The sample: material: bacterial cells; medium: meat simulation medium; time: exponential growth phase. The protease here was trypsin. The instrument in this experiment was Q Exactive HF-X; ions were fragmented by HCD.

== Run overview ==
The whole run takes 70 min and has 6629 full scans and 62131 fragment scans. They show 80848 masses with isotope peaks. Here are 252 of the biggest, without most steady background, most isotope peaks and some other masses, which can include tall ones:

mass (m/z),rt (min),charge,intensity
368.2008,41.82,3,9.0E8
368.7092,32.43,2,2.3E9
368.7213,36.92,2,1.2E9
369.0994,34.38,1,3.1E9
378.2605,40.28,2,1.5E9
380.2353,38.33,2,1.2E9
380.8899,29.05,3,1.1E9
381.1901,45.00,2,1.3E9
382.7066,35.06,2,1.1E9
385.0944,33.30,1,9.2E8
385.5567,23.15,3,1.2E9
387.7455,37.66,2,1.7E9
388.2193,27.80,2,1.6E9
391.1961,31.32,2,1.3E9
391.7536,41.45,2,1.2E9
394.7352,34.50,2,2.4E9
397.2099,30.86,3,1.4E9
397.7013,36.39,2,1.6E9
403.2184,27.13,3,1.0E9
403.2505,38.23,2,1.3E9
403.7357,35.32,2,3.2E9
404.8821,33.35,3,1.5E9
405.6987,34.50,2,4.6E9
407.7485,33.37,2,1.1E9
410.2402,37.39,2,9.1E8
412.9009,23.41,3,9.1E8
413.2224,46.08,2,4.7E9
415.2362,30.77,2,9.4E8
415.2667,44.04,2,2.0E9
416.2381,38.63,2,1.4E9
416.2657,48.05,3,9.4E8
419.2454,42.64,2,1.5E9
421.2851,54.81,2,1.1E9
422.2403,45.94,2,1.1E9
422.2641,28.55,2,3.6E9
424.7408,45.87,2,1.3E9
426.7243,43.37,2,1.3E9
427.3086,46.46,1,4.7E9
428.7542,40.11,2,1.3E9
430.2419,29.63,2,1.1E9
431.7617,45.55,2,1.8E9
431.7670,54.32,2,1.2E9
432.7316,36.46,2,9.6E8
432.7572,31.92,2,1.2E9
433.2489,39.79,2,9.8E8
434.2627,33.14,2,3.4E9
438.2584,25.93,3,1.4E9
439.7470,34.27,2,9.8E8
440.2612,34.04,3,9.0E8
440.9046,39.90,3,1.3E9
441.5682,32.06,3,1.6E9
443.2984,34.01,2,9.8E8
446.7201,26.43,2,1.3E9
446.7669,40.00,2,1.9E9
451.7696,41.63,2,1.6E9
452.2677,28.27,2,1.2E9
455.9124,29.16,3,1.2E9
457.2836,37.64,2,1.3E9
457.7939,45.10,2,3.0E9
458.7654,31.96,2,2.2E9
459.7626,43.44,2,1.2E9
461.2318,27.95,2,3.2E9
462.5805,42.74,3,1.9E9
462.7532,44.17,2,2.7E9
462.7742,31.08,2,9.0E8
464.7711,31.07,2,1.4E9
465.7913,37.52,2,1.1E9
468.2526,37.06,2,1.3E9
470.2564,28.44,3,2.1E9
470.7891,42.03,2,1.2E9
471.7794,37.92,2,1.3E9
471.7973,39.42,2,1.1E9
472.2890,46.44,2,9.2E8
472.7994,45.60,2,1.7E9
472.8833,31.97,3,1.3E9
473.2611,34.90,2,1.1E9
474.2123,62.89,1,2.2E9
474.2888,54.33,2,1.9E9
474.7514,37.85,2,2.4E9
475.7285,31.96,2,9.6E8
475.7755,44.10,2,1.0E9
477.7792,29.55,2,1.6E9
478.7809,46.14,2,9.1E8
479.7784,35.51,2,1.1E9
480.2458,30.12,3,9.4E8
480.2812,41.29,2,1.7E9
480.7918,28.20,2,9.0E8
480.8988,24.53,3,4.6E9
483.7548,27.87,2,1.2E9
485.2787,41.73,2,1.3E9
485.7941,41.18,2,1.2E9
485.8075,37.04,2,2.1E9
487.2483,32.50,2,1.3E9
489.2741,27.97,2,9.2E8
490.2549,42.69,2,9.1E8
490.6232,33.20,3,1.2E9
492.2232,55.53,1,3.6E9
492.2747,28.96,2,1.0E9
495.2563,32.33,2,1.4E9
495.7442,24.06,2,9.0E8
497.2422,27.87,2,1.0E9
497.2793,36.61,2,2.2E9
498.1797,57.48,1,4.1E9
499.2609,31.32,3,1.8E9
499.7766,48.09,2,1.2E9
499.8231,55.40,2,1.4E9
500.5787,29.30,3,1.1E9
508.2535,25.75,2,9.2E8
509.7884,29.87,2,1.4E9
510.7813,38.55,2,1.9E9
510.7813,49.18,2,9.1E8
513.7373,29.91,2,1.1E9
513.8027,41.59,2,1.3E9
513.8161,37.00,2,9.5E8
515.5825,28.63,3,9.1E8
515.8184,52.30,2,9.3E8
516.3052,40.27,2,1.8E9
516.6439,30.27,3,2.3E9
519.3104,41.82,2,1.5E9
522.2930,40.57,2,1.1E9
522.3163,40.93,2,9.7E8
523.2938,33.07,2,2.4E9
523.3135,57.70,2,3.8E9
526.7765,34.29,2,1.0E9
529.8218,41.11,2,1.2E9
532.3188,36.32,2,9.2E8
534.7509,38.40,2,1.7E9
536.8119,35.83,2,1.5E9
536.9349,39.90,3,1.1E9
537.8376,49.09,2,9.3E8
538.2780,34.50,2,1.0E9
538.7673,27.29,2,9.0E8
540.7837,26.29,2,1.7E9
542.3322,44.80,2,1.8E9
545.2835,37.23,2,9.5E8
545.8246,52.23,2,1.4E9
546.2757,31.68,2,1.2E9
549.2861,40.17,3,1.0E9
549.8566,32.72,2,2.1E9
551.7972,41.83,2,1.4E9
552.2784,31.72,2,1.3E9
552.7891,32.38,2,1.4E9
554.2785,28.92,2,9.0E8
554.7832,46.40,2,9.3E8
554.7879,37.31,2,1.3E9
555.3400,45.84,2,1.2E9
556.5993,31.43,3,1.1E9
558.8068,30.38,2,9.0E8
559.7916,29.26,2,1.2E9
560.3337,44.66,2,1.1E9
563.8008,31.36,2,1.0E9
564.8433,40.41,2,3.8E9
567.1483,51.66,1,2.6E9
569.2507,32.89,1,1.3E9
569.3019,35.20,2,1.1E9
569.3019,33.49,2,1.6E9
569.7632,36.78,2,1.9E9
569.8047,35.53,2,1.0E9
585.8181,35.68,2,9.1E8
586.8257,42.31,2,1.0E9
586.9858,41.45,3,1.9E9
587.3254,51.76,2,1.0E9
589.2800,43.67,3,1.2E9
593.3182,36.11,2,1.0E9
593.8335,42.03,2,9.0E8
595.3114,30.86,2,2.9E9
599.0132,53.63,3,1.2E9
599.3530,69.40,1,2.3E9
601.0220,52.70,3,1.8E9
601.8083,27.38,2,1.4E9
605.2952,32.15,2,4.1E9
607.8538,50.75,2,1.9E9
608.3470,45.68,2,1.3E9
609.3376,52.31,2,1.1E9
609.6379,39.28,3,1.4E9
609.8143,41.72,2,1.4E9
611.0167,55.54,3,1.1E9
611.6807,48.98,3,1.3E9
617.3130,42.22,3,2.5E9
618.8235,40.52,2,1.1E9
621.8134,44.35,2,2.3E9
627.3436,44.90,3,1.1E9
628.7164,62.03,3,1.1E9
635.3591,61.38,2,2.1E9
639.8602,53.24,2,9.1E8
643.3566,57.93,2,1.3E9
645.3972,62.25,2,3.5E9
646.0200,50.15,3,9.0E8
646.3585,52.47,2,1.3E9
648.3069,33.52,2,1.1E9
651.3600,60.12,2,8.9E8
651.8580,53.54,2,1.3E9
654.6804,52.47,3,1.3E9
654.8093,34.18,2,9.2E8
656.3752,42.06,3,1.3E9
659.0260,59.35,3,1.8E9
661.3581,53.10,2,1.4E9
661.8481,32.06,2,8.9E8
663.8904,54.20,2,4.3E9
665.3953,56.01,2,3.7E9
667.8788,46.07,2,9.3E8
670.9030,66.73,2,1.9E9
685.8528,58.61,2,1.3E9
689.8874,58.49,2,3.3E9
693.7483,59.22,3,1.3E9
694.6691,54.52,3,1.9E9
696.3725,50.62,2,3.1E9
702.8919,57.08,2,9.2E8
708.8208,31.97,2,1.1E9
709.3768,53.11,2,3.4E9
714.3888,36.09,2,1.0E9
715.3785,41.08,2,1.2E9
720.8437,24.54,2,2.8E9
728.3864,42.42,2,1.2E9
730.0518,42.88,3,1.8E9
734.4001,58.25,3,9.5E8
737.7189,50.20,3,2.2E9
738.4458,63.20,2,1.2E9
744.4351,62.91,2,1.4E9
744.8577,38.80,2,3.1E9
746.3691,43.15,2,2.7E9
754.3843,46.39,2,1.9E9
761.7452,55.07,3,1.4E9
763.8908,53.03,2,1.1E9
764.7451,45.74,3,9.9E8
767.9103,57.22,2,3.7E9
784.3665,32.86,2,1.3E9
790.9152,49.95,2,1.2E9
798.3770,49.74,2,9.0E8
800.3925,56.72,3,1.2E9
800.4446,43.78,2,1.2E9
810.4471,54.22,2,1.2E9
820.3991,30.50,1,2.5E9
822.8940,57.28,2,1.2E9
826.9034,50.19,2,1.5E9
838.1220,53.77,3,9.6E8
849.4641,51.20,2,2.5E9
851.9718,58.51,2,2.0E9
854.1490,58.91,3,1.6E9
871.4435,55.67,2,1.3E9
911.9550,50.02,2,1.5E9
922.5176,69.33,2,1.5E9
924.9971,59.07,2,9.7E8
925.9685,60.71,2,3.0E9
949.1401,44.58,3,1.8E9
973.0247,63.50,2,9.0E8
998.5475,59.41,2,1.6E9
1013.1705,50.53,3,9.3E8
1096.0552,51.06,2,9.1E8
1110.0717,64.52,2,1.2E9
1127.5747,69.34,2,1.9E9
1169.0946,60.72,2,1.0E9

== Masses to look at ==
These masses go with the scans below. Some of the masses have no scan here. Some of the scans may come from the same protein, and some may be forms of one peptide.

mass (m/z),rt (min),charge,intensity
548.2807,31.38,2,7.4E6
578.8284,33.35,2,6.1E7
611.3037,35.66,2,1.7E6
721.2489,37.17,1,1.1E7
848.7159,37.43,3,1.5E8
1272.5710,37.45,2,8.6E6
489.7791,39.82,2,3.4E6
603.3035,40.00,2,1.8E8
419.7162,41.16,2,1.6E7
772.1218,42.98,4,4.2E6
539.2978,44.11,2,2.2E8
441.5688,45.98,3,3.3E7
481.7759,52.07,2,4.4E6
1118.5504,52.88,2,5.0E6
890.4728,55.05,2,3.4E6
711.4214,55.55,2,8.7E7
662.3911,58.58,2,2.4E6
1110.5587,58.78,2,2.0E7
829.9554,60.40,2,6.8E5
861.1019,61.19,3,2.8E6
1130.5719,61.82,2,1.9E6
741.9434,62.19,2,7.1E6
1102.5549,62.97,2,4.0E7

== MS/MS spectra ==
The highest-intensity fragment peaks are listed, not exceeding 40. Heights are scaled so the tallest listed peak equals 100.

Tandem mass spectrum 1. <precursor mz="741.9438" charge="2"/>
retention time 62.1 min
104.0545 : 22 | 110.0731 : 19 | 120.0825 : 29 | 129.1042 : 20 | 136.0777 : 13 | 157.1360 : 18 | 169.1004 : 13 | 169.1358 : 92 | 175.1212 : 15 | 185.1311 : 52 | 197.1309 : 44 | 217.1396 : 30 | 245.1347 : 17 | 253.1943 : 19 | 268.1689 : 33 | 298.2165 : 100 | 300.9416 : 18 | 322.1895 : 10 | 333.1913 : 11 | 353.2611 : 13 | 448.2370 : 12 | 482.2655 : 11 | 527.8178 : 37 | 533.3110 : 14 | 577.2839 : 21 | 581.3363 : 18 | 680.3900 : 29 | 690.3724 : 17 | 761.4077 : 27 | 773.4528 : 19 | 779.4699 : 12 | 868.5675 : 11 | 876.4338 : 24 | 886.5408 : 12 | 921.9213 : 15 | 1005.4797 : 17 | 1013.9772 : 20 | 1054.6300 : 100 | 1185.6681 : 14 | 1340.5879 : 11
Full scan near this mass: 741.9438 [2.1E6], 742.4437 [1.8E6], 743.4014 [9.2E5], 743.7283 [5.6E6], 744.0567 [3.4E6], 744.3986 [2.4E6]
Interpretation: LAIMPAIAEVVVEK (0.90)
Identified fragments: immonium M 104.05, y1-H2O 129.10, a2 157.14, b2 185.13, b3 298.22, internal PAIAE 482.27, y10(2+) 527.82, internal PAIAEV 581.34, y7 773.45, y8 886.54, y10 1054.63, y11 1185.67

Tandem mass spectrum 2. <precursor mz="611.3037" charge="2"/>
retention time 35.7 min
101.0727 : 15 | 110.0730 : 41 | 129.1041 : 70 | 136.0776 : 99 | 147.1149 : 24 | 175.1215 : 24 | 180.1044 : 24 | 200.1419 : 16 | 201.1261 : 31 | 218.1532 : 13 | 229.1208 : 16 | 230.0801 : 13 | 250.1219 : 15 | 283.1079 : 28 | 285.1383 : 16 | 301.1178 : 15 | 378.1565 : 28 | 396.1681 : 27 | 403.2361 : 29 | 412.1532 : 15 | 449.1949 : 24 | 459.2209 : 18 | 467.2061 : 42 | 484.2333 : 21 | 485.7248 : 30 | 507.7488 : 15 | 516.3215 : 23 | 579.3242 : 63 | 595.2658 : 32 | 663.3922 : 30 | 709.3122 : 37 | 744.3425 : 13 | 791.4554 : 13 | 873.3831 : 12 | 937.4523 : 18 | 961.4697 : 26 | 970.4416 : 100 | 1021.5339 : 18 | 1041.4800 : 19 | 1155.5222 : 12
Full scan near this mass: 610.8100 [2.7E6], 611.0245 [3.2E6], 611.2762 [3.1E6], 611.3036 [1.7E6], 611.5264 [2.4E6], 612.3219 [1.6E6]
Interpretation: IM[Oxidation]DDSGVEIAR (0.60) or something unlisted (0.40)
Identified fragments: y1 175.12, y9 961.47

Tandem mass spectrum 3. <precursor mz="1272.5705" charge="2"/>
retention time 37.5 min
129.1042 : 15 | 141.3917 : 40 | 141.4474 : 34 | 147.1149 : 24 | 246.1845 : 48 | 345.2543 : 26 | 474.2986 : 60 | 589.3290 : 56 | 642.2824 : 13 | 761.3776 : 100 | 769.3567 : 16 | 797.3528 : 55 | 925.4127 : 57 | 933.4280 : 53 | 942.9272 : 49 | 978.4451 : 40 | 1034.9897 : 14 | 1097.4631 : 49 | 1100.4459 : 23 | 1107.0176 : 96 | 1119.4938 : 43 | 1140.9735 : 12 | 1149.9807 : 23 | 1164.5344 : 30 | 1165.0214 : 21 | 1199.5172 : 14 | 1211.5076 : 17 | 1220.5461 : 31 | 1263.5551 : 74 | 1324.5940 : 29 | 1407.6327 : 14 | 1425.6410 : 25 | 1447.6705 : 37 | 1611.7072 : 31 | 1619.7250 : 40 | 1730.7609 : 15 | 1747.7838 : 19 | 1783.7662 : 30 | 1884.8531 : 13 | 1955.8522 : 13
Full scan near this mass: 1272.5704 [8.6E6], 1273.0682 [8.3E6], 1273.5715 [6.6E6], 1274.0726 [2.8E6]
Interpretation: SEDGSIAHQGDNLTGEGDGDDEVVK (0.99)
Identified fragments: y1-H2O 129.10, y1 147.11, y2 246.18, y3 345.25, y4 474.30, y5 589.33, b7-H2O 642.28, y7 761.38, a8 769.36, b8 797.35, b9 925.41, y9 933.43, y18(2+) 942.93, y19(2+) 978.45, y20(2+) 1034.99, b11 1097.46, b22(2+) 1100.45, y22(2+) 1107.02, y11 1119.49, b23-H2O(2+) 1140.97, b23(2+) 1149.98, y23(2+) 1164.53, b24(2+) 1199.52, b12 1211.51, y12 1220.55, precursor-H2O(2+) 1263.56, b13 1324.59, b14-H2O 1407.63, b14 1425.64, y14 1447.67, b16 1611.71, y16 1619.73, y17-NH3 1730.76, y17 1747.78, b18 1783.77, y18 1884.85

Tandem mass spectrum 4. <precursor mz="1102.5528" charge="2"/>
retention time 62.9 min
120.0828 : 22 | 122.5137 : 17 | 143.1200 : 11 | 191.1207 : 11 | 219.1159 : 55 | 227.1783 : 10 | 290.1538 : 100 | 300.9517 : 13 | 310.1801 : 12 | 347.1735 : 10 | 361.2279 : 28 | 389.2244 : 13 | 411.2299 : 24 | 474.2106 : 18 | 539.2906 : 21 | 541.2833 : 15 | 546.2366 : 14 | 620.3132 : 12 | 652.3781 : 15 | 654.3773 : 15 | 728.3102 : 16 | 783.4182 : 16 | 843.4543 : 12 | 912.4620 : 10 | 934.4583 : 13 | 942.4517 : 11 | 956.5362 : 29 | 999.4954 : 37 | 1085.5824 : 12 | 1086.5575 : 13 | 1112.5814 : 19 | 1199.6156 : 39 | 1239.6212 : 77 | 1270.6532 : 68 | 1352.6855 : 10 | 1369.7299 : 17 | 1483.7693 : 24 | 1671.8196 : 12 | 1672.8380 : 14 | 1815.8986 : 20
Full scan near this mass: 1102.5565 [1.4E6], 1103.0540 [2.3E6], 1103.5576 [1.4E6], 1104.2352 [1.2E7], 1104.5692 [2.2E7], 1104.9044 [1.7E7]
Interpretation: FAAVGSGMNVASLSEMLQTYK (0.99)
Identified fragments: immonium F 120.08, a2 191.12, b2 219.12, b3 290.15, y2 310.18, a4 361.23, b4 389.22, y3 411.23, y4 539.29, y5 652.38, y6 783.42, y7 912.46, b10 934.46, y8 999.50, y9 1112.58, y10 1199.62, y11 1270.65, y12-NH3 1352.69, y12 1369.73, y13 1483.77, y15 1671.82, y17 1815.90

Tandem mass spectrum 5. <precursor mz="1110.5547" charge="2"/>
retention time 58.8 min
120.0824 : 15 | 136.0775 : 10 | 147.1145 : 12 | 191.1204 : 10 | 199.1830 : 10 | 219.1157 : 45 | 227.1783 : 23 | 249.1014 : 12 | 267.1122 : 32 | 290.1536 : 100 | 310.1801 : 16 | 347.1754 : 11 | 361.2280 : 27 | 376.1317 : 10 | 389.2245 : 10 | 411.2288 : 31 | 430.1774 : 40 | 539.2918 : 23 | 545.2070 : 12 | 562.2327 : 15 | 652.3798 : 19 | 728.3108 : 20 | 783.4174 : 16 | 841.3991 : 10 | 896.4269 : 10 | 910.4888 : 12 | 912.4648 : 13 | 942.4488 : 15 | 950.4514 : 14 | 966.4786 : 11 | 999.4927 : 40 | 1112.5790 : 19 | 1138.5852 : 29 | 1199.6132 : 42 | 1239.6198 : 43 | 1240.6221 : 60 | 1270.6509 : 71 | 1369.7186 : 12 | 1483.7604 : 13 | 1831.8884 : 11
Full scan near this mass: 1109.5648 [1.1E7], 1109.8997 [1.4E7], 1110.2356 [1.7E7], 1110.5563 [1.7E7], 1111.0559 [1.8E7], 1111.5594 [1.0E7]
Compared with scan 4, this peptide measures about 16.00 Da heavier. The peaks in common include that scan's y6, y7, y8, y9, y10, y11, y12 and y13. Shifted by that mass: scan 4's b10 to 950.45, y17 to 1831.89.
Interpretation: FAAVGSGM[Oxidation]NVASLSEMLQTYK (0.99)
Identified fragments: immonium F 120.08, immonium Y 136.08, y1 147.11, a2 191.12, b2 219.12, b3 290.15, y2 310.18, a4 361.23, b4 389.22, y3 411.23, y4 539.29, y5 652.38, y6 783.42, y7 912.46, b10 950.45, y8 999.49, y9 1112.58, y10 1199.61, y11 1270.65, y12 1369.72, y13 1483.76, y17 1831.89

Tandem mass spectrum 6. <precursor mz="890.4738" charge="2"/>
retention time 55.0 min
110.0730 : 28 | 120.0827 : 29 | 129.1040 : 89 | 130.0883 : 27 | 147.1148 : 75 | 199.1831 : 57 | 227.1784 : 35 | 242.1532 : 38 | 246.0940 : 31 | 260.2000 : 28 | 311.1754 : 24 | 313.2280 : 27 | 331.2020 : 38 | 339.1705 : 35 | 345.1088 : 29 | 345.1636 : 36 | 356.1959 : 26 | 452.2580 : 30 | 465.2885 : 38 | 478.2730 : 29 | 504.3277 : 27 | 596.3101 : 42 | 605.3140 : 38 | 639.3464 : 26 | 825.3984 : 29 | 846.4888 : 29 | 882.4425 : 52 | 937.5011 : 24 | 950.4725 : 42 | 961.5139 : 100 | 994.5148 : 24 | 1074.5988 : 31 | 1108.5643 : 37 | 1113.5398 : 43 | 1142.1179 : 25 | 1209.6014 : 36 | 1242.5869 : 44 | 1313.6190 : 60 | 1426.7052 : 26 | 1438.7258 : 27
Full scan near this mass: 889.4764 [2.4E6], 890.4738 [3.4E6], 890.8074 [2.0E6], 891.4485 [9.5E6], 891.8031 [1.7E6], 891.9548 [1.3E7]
Interpretation: IAGVAQGTYYLYFPSK via the M+2 peak (0.30) or something unlisted (0.70)
Identified fragments: immonium F 120.08, y1-NH3 130.09, y1 147.11, b3 242.15, y3 331.20, y4 478.27

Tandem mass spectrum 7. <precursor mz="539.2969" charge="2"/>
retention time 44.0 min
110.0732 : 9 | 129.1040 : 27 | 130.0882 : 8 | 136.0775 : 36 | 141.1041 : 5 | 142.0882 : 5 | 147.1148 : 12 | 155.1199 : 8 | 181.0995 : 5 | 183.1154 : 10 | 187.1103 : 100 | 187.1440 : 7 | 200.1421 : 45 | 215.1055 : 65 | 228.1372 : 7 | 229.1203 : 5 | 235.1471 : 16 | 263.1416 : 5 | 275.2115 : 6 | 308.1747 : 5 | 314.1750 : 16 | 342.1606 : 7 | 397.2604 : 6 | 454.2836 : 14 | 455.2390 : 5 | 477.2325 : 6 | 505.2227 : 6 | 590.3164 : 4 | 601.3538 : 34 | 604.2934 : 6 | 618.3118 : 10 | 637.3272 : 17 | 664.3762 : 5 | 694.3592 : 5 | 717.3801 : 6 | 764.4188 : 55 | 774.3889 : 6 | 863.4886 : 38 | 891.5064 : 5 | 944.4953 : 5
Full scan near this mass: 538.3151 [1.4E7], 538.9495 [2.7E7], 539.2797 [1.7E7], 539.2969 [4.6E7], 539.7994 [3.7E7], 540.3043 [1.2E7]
Interpretation: DVVYFGHLK (0.99)
Identified fragments: immonium H 110.07, y1-H2O 129.10, y1-NH3 130.09, immonium Y 136.08, y1 147.11, a2 187.11, b2 215.11, internal VY-CO 235.15, internal VY 263.14, internal GHL 308.17, b3 314.18, internal FGH 342.16, y3 397.26, y4 454.28, internal YFGH 505.22, y5 601.35, y6 764.42, y7 863.49

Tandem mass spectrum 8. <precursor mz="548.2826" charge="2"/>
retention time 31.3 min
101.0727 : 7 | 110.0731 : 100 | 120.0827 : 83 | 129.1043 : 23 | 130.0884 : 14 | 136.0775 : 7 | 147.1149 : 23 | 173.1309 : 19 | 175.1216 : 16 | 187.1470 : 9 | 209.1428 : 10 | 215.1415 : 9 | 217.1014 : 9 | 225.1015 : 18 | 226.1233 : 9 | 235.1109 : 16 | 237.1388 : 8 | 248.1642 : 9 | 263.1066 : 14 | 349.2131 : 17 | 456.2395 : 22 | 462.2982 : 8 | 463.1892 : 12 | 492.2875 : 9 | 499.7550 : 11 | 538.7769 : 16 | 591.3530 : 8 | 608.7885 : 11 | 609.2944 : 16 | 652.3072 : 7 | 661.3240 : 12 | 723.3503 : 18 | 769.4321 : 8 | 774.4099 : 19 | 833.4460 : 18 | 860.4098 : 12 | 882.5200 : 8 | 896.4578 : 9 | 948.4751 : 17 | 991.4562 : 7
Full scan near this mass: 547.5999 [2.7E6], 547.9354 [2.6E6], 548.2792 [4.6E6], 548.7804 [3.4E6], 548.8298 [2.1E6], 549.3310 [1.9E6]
Interpretation: FDNQEITTK (0.90)
Identified fragments: immonium Q 101.07, immonium F 120.08, y1-H2O 129.10, y1-NH3 130.09, y1 147.11, a2 235.11, y2 248.16, b2 263.11, y3 349.21, y4 462.30, y7 833.45, y8 948.48

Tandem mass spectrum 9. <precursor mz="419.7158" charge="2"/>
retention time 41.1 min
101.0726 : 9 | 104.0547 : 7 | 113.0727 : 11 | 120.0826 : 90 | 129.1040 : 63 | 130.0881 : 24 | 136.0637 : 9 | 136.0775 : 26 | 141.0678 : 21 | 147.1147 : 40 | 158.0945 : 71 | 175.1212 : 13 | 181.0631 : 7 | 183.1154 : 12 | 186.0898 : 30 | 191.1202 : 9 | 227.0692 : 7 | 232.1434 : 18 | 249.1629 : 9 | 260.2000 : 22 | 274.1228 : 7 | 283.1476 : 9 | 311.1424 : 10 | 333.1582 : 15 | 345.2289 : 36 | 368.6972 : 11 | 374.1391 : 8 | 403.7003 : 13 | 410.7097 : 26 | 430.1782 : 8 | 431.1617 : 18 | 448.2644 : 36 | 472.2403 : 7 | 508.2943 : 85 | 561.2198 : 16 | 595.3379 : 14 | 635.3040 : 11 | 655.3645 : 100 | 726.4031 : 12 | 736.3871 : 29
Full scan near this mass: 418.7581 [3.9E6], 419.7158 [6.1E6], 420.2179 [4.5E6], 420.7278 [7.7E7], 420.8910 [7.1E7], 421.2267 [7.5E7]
Interpretation: QDFGMIK (0.99)
Identified fragments: a1 101.07, immonium M 104.05, immonium F 120.08, y1-NH3 130.09, y1 147.11, b2-NH3 227.07, y2 260.20, b3-NH3 374.14, precursor-H2O(2+) 410.71, b4-H2O 430.18, b4-NH3 431.16, y4 448.26, b5-H2O 561.22, y5 595.34

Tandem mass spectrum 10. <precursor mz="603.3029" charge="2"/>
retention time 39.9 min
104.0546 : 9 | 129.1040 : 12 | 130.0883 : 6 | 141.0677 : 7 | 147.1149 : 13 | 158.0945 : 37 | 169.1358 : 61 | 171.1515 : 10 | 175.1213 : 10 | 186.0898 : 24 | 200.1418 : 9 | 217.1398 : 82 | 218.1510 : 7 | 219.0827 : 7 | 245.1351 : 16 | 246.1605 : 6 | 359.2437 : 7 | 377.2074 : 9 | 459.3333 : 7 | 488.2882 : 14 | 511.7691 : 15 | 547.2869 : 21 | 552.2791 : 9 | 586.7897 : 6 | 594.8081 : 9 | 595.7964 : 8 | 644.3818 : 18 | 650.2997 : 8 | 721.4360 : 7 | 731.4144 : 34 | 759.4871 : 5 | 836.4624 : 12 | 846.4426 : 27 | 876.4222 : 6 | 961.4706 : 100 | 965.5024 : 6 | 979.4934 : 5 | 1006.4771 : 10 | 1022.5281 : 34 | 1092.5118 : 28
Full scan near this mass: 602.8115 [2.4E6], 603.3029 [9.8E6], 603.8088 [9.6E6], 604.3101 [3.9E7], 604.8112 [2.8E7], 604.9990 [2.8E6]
Interpretation: IMDDSGVEIAR (0.99)
Identified fragments: immonium M 104.05, y1-NH3 158.09, y1 175.12, a2 217.14, b2 245.14, y2 246.16, y3 359.24, y4 488.29, y6 644.38, y7 731.41, y8 846.44, y9 961.47, y10 1092.51

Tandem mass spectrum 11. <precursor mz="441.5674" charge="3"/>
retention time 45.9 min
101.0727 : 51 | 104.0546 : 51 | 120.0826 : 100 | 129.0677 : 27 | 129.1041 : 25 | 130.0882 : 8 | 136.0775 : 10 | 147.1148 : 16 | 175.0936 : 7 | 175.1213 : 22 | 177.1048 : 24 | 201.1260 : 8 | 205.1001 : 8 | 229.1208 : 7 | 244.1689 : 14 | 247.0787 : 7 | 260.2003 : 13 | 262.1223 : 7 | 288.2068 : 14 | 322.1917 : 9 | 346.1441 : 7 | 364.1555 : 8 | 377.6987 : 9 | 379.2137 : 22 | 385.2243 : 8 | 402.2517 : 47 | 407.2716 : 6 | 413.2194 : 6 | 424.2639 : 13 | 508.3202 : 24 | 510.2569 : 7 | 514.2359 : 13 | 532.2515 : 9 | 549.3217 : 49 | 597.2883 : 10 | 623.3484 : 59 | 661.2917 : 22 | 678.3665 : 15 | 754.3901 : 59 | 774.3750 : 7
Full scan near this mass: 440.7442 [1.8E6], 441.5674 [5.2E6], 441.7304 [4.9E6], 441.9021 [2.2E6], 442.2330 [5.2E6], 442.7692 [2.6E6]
Interpretation: ALHLYQSMGFR (0.80) or something unlisted (0.20)
Identified fragments: immonium Q 101.07, immonium M 104.05, immonium F 120.08, immonium Y 136.08, y1 175.12, b3 322.19, y3 379.21, y4 510.26, y5 597.29

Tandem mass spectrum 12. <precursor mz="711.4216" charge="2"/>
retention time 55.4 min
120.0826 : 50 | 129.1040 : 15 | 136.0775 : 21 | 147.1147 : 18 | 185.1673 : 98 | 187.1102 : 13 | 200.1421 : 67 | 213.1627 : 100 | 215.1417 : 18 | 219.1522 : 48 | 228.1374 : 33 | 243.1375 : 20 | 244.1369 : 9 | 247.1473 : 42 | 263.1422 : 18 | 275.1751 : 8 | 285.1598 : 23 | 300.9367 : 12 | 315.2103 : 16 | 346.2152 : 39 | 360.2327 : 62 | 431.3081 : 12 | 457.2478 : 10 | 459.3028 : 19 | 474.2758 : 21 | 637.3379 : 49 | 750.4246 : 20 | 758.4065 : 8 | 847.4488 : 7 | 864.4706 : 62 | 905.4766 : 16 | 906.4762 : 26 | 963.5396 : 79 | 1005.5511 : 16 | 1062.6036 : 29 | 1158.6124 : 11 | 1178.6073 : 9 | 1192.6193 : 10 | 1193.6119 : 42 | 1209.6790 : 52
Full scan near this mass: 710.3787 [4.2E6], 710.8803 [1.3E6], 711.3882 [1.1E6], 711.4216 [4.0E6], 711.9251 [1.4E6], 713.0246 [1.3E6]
Interpretation: IVFVVNIYQAQK (0.99)
Identified fragments: immonium F 120.08, y1-H2O 129.10, immonium Y 136.08, y1 147.11, a2 185.17, internal NI-CO 200.14, b2 213.16, internal VF-CO 219.15, internal NI 228.14, internal VF 247.15, y2 275.18, y3 346.22, b3 360.23, a4 431.31, y4-NH3 457.25, b4 459.30, y4 474.28, y5 637.34, y6 750.42, y7-NH3 847.45, y7 864.47, y8 963.54, y9 1062.60, y10 1209.68

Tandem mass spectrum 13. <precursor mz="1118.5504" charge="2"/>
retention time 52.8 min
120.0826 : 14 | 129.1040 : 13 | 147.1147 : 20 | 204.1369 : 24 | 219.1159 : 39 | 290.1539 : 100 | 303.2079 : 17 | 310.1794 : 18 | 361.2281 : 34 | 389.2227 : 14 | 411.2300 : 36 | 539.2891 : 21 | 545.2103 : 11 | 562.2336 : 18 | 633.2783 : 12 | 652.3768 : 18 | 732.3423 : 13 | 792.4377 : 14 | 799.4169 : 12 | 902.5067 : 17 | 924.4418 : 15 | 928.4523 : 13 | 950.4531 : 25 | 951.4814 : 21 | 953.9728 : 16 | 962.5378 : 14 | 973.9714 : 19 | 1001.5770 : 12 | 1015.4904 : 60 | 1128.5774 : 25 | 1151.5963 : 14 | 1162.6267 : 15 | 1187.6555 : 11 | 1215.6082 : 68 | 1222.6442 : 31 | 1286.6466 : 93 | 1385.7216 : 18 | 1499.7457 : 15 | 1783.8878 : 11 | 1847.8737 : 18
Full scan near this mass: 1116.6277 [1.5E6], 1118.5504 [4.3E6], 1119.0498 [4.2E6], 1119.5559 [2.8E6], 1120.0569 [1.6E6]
Relative to scan 5, this peptide measures about 15.99 Da heavier. Recurring here: that scan's b3, b4, b10, y1, y2, y3, y4 and y5. Moved by the same mass: scan 5's y6 to 799.42, y7 to 928.45, y8 to 1015.49, y9 to 1128.58, y10 to 1215.61.
Interpretation: FAAVGSGM[Oxidation]NVASLSEM[Oxidation]LQTYK (0.99)
Identified fragments: immonium F 120.08, y1-H2O 129.10, y1 147.11, b2 219.12, b3 290.15, y2 310.18, a4 361.23, b4 389.22, y3 411.23, y4 539.29, y5 652.38, y6 799.42, y17(2+) 924.44, y7 928.45, b10 950.45, y18(2+) 973.97, y8 1015.49, y9 1128.58, y10 1215.61, y11-CH4SO 1222.64, y11 1286.65, y12 1385.72, y17-CH4SO 1783.89, y17 1847.87

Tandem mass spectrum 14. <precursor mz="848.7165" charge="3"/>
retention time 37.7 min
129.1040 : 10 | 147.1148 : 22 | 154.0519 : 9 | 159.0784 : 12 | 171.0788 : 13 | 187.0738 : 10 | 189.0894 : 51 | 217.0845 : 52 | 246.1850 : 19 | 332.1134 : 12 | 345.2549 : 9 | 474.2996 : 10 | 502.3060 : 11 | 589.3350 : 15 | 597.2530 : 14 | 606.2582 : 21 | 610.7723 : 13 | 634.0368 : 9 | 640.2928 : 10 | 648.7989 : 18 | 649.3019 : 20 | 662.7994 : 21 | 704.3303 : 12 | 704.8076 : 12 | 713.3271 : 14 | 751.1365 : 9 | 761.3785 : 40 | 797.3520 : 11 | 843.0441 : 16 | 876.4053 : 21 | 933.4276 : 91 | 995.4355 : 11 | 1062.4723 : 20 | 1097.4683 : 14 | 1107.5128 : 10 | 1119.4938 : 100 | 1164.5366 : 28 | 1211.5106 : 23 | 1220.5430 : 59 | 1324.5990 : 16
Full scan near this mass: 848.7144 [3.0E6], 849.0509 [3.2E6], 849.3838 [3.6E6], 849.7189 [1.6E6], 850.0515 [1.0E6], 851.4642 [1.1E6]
Same neutral mass as scan 3, in a different charge state and at about the same time. Shared peaks include that scan's y2, y3, y4, y7, y9, y11, y12 and y23(2+).
Interpretation: SEDGSIAHQGDNLTGEGDGDDEVVK (0.99)
Identified fragments: y1-H2O 129.10, y1 147.11, internal TG 159.08, internal GE 187.07, a2 189.09, b2 217.08, y2 246.19, b3 332.11, y3 345.25, y4 474.30, b12-H2O(2+) 597.25, b12(2+) 606.26, y12(2+) 610.77, b13(2+) 662.80, b14-NH3(2+) 704.81, b14(2+) 713.33, y7 761.38, b8 797.35, precursor-NH3(3+) 843.04, y8 876.41, y9 933.43, y10 1062.47, b11 1097.47, y11 1119.49, y23(2+) 1164.54, b12 1211.51, y12 1220.54, b13 1324.60

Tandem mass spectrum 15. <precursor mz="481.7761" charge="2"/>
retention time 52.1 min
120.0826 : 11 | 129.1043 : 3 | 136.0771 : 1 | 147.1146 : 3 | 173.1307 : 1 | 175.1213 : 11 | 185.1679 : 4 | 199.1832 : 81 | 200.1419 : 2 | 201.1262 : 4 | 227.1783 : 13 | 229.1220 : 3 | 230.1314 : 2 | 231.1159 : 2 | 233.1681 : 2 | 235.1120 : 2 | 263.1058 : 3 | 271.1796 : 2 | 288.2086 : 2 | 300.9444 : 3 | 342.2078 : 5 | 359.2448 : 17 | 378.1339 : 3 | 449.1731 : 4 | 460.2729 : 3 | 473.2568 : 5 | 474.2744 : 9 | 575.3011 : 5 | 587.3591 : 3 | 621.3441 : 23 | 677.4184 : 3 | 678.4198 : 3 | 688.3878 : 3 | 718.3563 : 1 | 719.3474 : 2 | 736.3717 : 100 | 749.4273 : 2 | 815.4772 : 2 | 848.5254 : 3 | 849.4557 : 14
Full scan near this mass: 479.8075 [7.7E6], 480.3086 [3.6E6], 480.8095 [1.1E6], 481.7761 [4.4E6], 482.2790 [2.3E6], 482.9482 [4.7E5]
Interpretation: LIDFDAIR (0.99)
Identified fragments: immonium F 120.08, y1 175.12, a2 199.18, internal ID-CO 201.13, b2 227.18, internal ID 229.12, internal DF-CO 235.11, internal DF 263.11, y2-NH3 271.18, y2 288.21, b3 342.21, y3 359.24, internal DFD 378.13, internal DFDA 449.17, precursor-NH3(2+) 473.26, y4 474.27, y5 621.34, y6-H2O 718.36, y6-NH3 719.35, y6 736.37, y7 849.46

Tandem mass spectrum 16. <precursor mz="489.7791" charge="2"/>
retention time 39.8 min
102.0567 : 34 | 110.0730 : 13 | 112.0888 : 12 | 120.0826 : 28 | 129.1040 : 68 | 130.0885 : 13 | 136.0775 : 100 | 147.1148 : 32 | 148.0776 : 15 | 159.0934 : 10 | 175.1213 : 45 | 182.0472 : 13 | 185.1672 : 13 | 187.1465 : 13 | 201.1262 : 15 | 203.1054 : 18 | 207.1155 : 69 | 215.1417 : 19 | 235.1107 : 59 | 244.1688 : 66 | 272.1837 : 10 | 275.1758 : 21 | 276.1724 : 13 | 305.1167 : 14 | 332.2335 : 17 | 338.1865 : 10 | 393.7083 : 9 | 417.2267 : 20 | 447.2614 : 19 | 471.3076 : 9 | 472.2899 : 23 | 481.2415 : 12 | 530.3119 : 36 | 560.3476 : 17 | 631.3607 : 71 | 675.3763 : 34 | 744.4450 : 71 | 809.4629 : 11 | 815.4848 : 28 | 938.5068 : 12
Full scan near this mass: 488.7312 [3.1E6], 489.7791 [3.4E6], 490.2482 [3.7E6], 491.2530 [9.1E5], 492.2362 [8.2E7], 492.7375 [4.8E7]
Interpretation: YALTLQNR (0.99)
Identified fragments: immonium R-NH3 112.09, immonium Y 136.08, y1 175.12, internal LT-CO 187.15, a2 207.12, internal LT 215.14, b2 235.11, y3 417.23, y4 530.31, y5 631.36, y6 744.45, y7 815.48

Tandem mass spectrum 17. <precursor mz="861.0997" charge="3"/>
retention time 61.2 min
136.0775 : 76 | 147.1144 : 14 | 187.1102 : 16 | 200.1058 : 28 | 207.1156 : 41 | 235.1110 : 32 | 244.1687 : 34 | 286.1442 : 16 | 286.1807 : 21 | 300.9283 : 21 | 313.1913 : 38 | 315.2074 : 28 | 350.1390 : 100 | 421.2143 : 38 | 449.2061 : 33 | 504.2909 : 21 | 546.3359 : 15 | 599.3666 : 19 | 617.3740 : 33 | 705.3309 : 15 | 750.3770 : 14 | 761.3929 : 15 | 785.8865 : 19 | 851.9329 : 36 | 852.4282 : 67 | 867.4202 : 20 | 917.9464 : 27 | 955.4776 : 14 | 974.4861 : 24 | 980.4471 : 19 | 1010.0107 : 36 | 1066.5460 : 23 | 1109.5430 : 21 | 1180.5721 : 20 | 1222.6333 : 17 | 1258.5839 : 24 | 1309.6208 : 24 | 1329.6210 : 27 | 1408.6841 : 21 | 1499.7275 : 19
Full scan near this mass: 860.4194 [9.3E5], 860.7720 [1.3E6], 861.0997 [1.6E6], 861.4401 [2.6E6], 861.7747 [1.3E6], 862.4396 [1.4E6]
Interpretation: YADVIALTYAGLASSEHLNEWEK via the M+1 peak (0.99)
Identified fragments: immonium Y 136.08, y1 147.11, a2 207.12, b2 235.11, internal ADV 286.14, internal ALT 286.18, internal AGLA 313.19, b3 350.14, a4 421.21, b4 449.21, y5 705.33, y14(2+) 785.89, y15(2+) 867.42, y16(2+) 917.95, y7 955.48, y17(2+) 974.49, y18(2+) 1010.01, y19(2+) 1066.55, y10 1258.58, y11 1329.62, y13 1499.73

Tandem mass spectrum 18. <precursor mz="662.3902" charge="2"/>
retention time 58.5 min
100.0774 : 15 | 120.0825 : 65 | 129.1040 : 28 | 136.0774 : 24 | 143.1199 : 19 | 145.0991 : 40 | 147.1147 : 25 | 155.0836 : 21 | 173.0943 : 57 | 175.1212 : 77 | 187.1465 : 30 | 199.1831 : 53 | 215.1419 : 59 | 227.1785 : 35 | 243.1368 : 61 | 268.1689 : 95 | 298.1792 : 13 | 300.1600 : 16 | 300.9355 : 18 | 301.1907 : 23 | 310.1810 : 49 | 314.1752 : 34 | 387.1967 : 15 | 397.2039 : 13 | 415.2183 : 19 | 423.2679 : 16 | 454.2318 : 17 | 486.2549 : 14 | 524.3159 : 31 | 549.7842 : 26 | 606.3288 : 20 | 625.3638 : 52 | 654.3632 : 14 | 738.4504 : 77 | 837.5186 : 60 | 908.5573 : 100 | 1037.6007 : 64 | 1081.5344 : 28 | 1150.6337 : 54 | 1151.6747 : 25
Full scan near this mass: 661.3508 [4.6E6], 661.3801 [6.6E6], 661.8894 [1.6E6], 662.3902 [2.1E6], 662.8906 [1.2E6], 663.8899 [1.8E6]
Interpretation: ATLEAVITTIYK via the M+1 peak (0.99)
Identified fragments: y1-H2O 129.10, immonium Y 136.08, a2 145.10, y1 147.11, b2-H2O 155.08, b2 173.09, internal TL-CO 187.15, internal TL 215.14, internal LE 243.14, b3-H2O 268.17, internal EAV 300.16, y2 310.18, internal LEA 314.18, y3 423.27, y4 524.32, y5 625.36, y6 738.45, y7 837.52, y8 908.56, y9 1037.60

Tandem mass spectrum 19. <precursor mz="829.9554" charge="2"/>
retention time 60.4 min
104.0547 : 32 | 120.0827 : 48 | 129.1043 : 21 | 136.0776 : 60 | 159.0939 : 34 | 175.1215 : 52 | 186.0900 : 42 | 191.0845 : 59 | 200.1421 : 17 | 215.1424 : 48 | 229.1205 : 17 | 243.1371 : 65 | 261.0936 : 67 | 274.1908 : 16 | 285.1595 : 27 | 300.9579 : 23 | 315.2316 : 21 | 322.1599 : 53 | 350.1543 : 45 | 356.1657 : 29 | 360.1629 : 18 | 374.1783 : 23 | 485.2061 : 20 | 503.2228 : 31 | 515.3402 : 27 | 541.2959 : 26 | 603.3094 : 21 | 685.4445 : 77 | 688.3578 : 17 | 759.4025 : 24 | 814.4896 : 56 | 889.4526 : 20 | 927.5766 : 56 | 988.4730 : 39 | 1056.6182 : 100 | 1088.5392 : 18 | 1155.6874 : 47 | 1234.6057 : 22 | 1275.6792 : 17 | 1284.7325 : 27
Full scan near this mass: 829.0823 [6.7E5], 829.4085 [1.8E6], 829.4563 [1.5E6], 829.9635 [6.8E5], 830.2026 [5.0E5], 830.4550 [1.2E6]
Interpretation: ELMEVELEGIQLVR via the M+1 peak (0.99)
Identified fragments: immonium M 104.05, y1 175.12, a2 215.14, internal EV 229.12, b2 243.14, internal ME 261.09, y2 274.19, b3-H2O 356.17, internal MEV 360.16, b3 374.18, b4 503.22, y4 515.34, y6 685.44, y7 814.49, y8 927.58, y9 1056.62, y10 1155.69, y11 1284.73

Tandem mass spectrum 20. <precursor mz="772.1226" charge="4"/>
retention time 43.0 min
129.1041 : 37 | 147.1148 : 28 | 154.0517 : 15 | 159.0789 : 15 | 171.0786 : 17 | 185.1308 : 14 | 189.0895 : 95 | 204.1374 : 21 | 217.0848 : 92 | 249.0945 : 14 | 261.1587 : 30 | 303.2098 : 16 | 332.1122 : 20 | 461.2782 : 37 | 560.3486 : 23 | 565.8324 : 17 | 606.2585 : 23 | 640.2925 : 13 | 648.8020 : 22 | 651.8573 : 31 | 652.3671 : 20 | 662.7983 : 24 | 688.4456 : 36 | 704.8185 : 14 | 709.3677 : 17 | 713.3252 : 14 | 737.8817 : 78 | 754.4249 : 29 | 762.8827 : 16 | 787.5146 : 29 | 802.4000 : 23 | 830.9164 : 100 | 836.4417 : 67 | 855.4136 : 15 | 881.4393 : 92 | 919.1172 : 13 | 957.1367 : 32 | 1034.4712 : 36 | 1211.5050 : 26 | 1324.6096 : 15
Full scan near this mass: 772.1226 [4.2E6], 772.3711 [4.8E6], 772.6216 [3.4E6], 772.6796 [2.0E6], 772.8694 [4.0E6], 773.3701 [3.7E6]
Relative to scan 14, the neutral mass is about 541.33 Da heavier. Recurring here: scan 14's b2, b3, b12, b12(2+), b13(2+), b14(2+) and y1. Moved by the same mass, divided by the ion's charge: scan 14's y2 to 787.51 (y7 here), y12(2+) to 881.44 (y17(2+) here).
Interpretation: SEDGSIAHQGDNLTGEGDGDDEVVKVSLNK (0.99)
Identified fragments: y1-H2O 129.10, y1 147.11, internal TG 159.08, internal IA 185.13, a2 189.09, b2 217.08, y2 261.16, b3 332.11, y4 461.28, y5 560.35, y10(2+) 565.83, b12(2+) 606.26, y12(2+) 651.86, b13(2+) 662.80, y6 688.45, b14-NH3(2+) 704.82, y13(2+) 709.37, b14(2+) 713.33, y14(2+) 737.88, y7 787.51, y15(2+) 802.40, y16(2+) 830.92, y17(2+) 881.44, y28(3+) 957.14, b12 1211.51

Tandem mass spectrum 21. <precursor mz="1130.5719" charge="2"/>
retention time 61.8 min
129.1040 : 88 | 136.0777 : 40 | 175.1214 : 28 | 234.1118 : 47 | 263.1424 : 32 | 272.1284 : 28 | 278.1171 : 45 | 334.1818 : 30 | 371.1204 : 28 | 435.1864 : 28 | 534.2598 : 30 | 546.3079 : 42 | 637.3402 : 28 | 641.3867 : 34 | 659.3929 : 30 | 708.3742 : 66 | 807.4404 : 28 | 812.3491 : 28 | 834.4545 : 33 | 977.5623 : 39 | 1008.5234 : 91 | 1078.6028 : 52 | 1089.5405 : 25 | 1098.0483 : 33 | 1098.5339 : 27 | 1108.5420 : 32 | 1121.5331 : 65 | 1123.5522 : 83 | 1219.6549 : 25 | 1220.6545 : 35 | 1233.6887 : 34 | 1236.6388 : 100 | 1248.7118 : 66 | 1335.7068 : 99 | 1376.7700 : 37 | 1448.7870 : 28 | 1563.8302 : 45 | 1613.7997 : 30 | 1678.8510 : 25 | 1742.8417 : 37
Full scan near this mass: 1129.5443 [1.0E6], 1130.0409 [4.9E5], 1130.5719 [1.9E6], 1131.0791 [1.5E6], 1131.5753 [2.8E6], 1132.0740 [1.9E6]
Interpretation: YNLTDNYQGLTGLVAGELYR (0.90)
Identified fragments: immonium Y 136.08, y1 175.12, b2 278.12, y5 637.34, y6 708.37, y7 807.44, y9 977.56, y10 1078.60, y12 1248.71, y13 1376.77

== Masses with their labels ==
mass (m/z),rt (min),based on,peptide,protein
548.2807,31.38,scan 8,FDNQEITTK,GNAT family N-acetyltransferase (A0AAW9K1J9)
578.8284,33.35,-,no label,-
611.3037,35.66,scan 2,IM[Oxidation]DDSGVEIAR (uncertain),"TerD family protein (A0AAW9JVI9), if the peptide is right"
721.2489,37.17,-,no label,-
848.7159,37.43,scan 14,SEDGSIAHQGDNLTGEGDGDDEVVK,TerD family protein (A0AAW9JVI9)
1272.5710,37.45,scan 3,SEDGSIAHQGDNLTGEGDGDDEVVK,TerD family protein (A0AAW9JVI9)
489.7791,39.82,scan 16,YALTLQNR,Serine/threonine-protein kinase (A0AAW9K840)
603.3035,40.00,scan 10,IMDDSGVEIAR,TerD family protein (A0AAW9JVI9)
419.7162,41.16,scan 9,QDFGMIK,TerD family protein (A0AAW9JVI9)
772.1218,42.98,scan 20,SEDGSIAHQGDNLTGEGDGDDEVVKVSLNK,TerD family protein (A0AAW9JVI9)
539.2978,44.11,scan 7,DVVYFGHLK,TerD family protein (A0AAW9JVI9)
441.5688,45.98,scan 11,ALHLYQSMGFR (uncertain),"GNAT family N-acetyltransferase (A0AAW9K1J9), if the peptide is right"
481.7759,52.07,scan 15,LIDFDAIR,Serine/threonine-protein kinase (A0AAW9K840)
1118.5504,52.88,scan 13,FAAVGSGM[Oxidation]NVASLSEM[Oxidation]LQTYK,TerD family protein (A0AAW9JVI9)
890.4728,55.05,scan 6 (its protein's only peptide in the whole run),IAGVAQGTYYLYFPSK via the M+2 peak (only a guess),"TetR family transcriptional regulator (A0AAW9K5I6), if the peptide is right (rests on one peptide)"
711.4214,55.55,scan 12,IVFVVNIYQAQK,TerD family protein (A0AAW9JVI9)
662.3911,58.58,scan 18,ATLEAVITTIYK via the M+1 peak,GNAT family N-acetyltransferase (A0AAW9K1J9)
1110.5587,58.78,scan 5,FAAVGSGM[Oxidation]NVASLSEMLQTYK,TerD family protein (A0AAW9JVI9)
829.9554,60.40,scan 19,ELMEVELEGIQLVR via the M+1 peak,GNAT family N-acetyltransferase (A0AAW9K1J9)
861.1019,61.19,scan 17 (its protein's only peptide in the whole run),YADVIALTYAGLASSEHLNEWEK via the M+1 peak,TetR family transcriptional regulator (A0AAW9K5I6) (rests on one peptide)
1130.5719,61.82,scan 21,YNLTDNYQGLTGLVAGELYR,TerD family protein (A0AAW9JVI9)
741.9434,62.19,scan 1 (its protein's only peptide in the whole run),LAIMPAIAEVVVEK,TetR family transcriptional regulator (A0AAW9K5I6) (rests on one peptide)
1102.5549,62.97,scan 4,FAAVGSGMNVASLSEMLQTYK,TerD family protein (A0AAW9JVI9)

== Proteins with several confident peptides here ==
- Scans 1 and 17: 2 peptides of TetR family transcriptional regulator (RAK27_02845, A0AAW9K5I6). These scans cover residues 49-62 and 95-117 of its 192 residues. Scan 6 may belong here too.
- Scans 3, 4, 5, 7, 9, 10, 12, 13, 14, 20 and 21: 8 peptides of TerD family protein (RAK27_13145, A0AAW9JVI9). These scans cover residues 71-109, 117-128, 131-137, 143-173 and 180-200 of its 200 residues. Scan 2 may belong here too.
- Scans 8, 18 and 19: 3 peptides of GNAT family N-acetyltransferase (RAK27_13185, A0AAW9K1J9). These scans cover residues 181-203 and 240-251 of its 300 residues. Scan 11 may belong here too.
- Scans 15 and 16: 2 peptides of Serine/threonine-protein kinase (RAK27_17050, A0AAW9K840). These scans cover residues 38-45 and 136-143 of its 398 residues.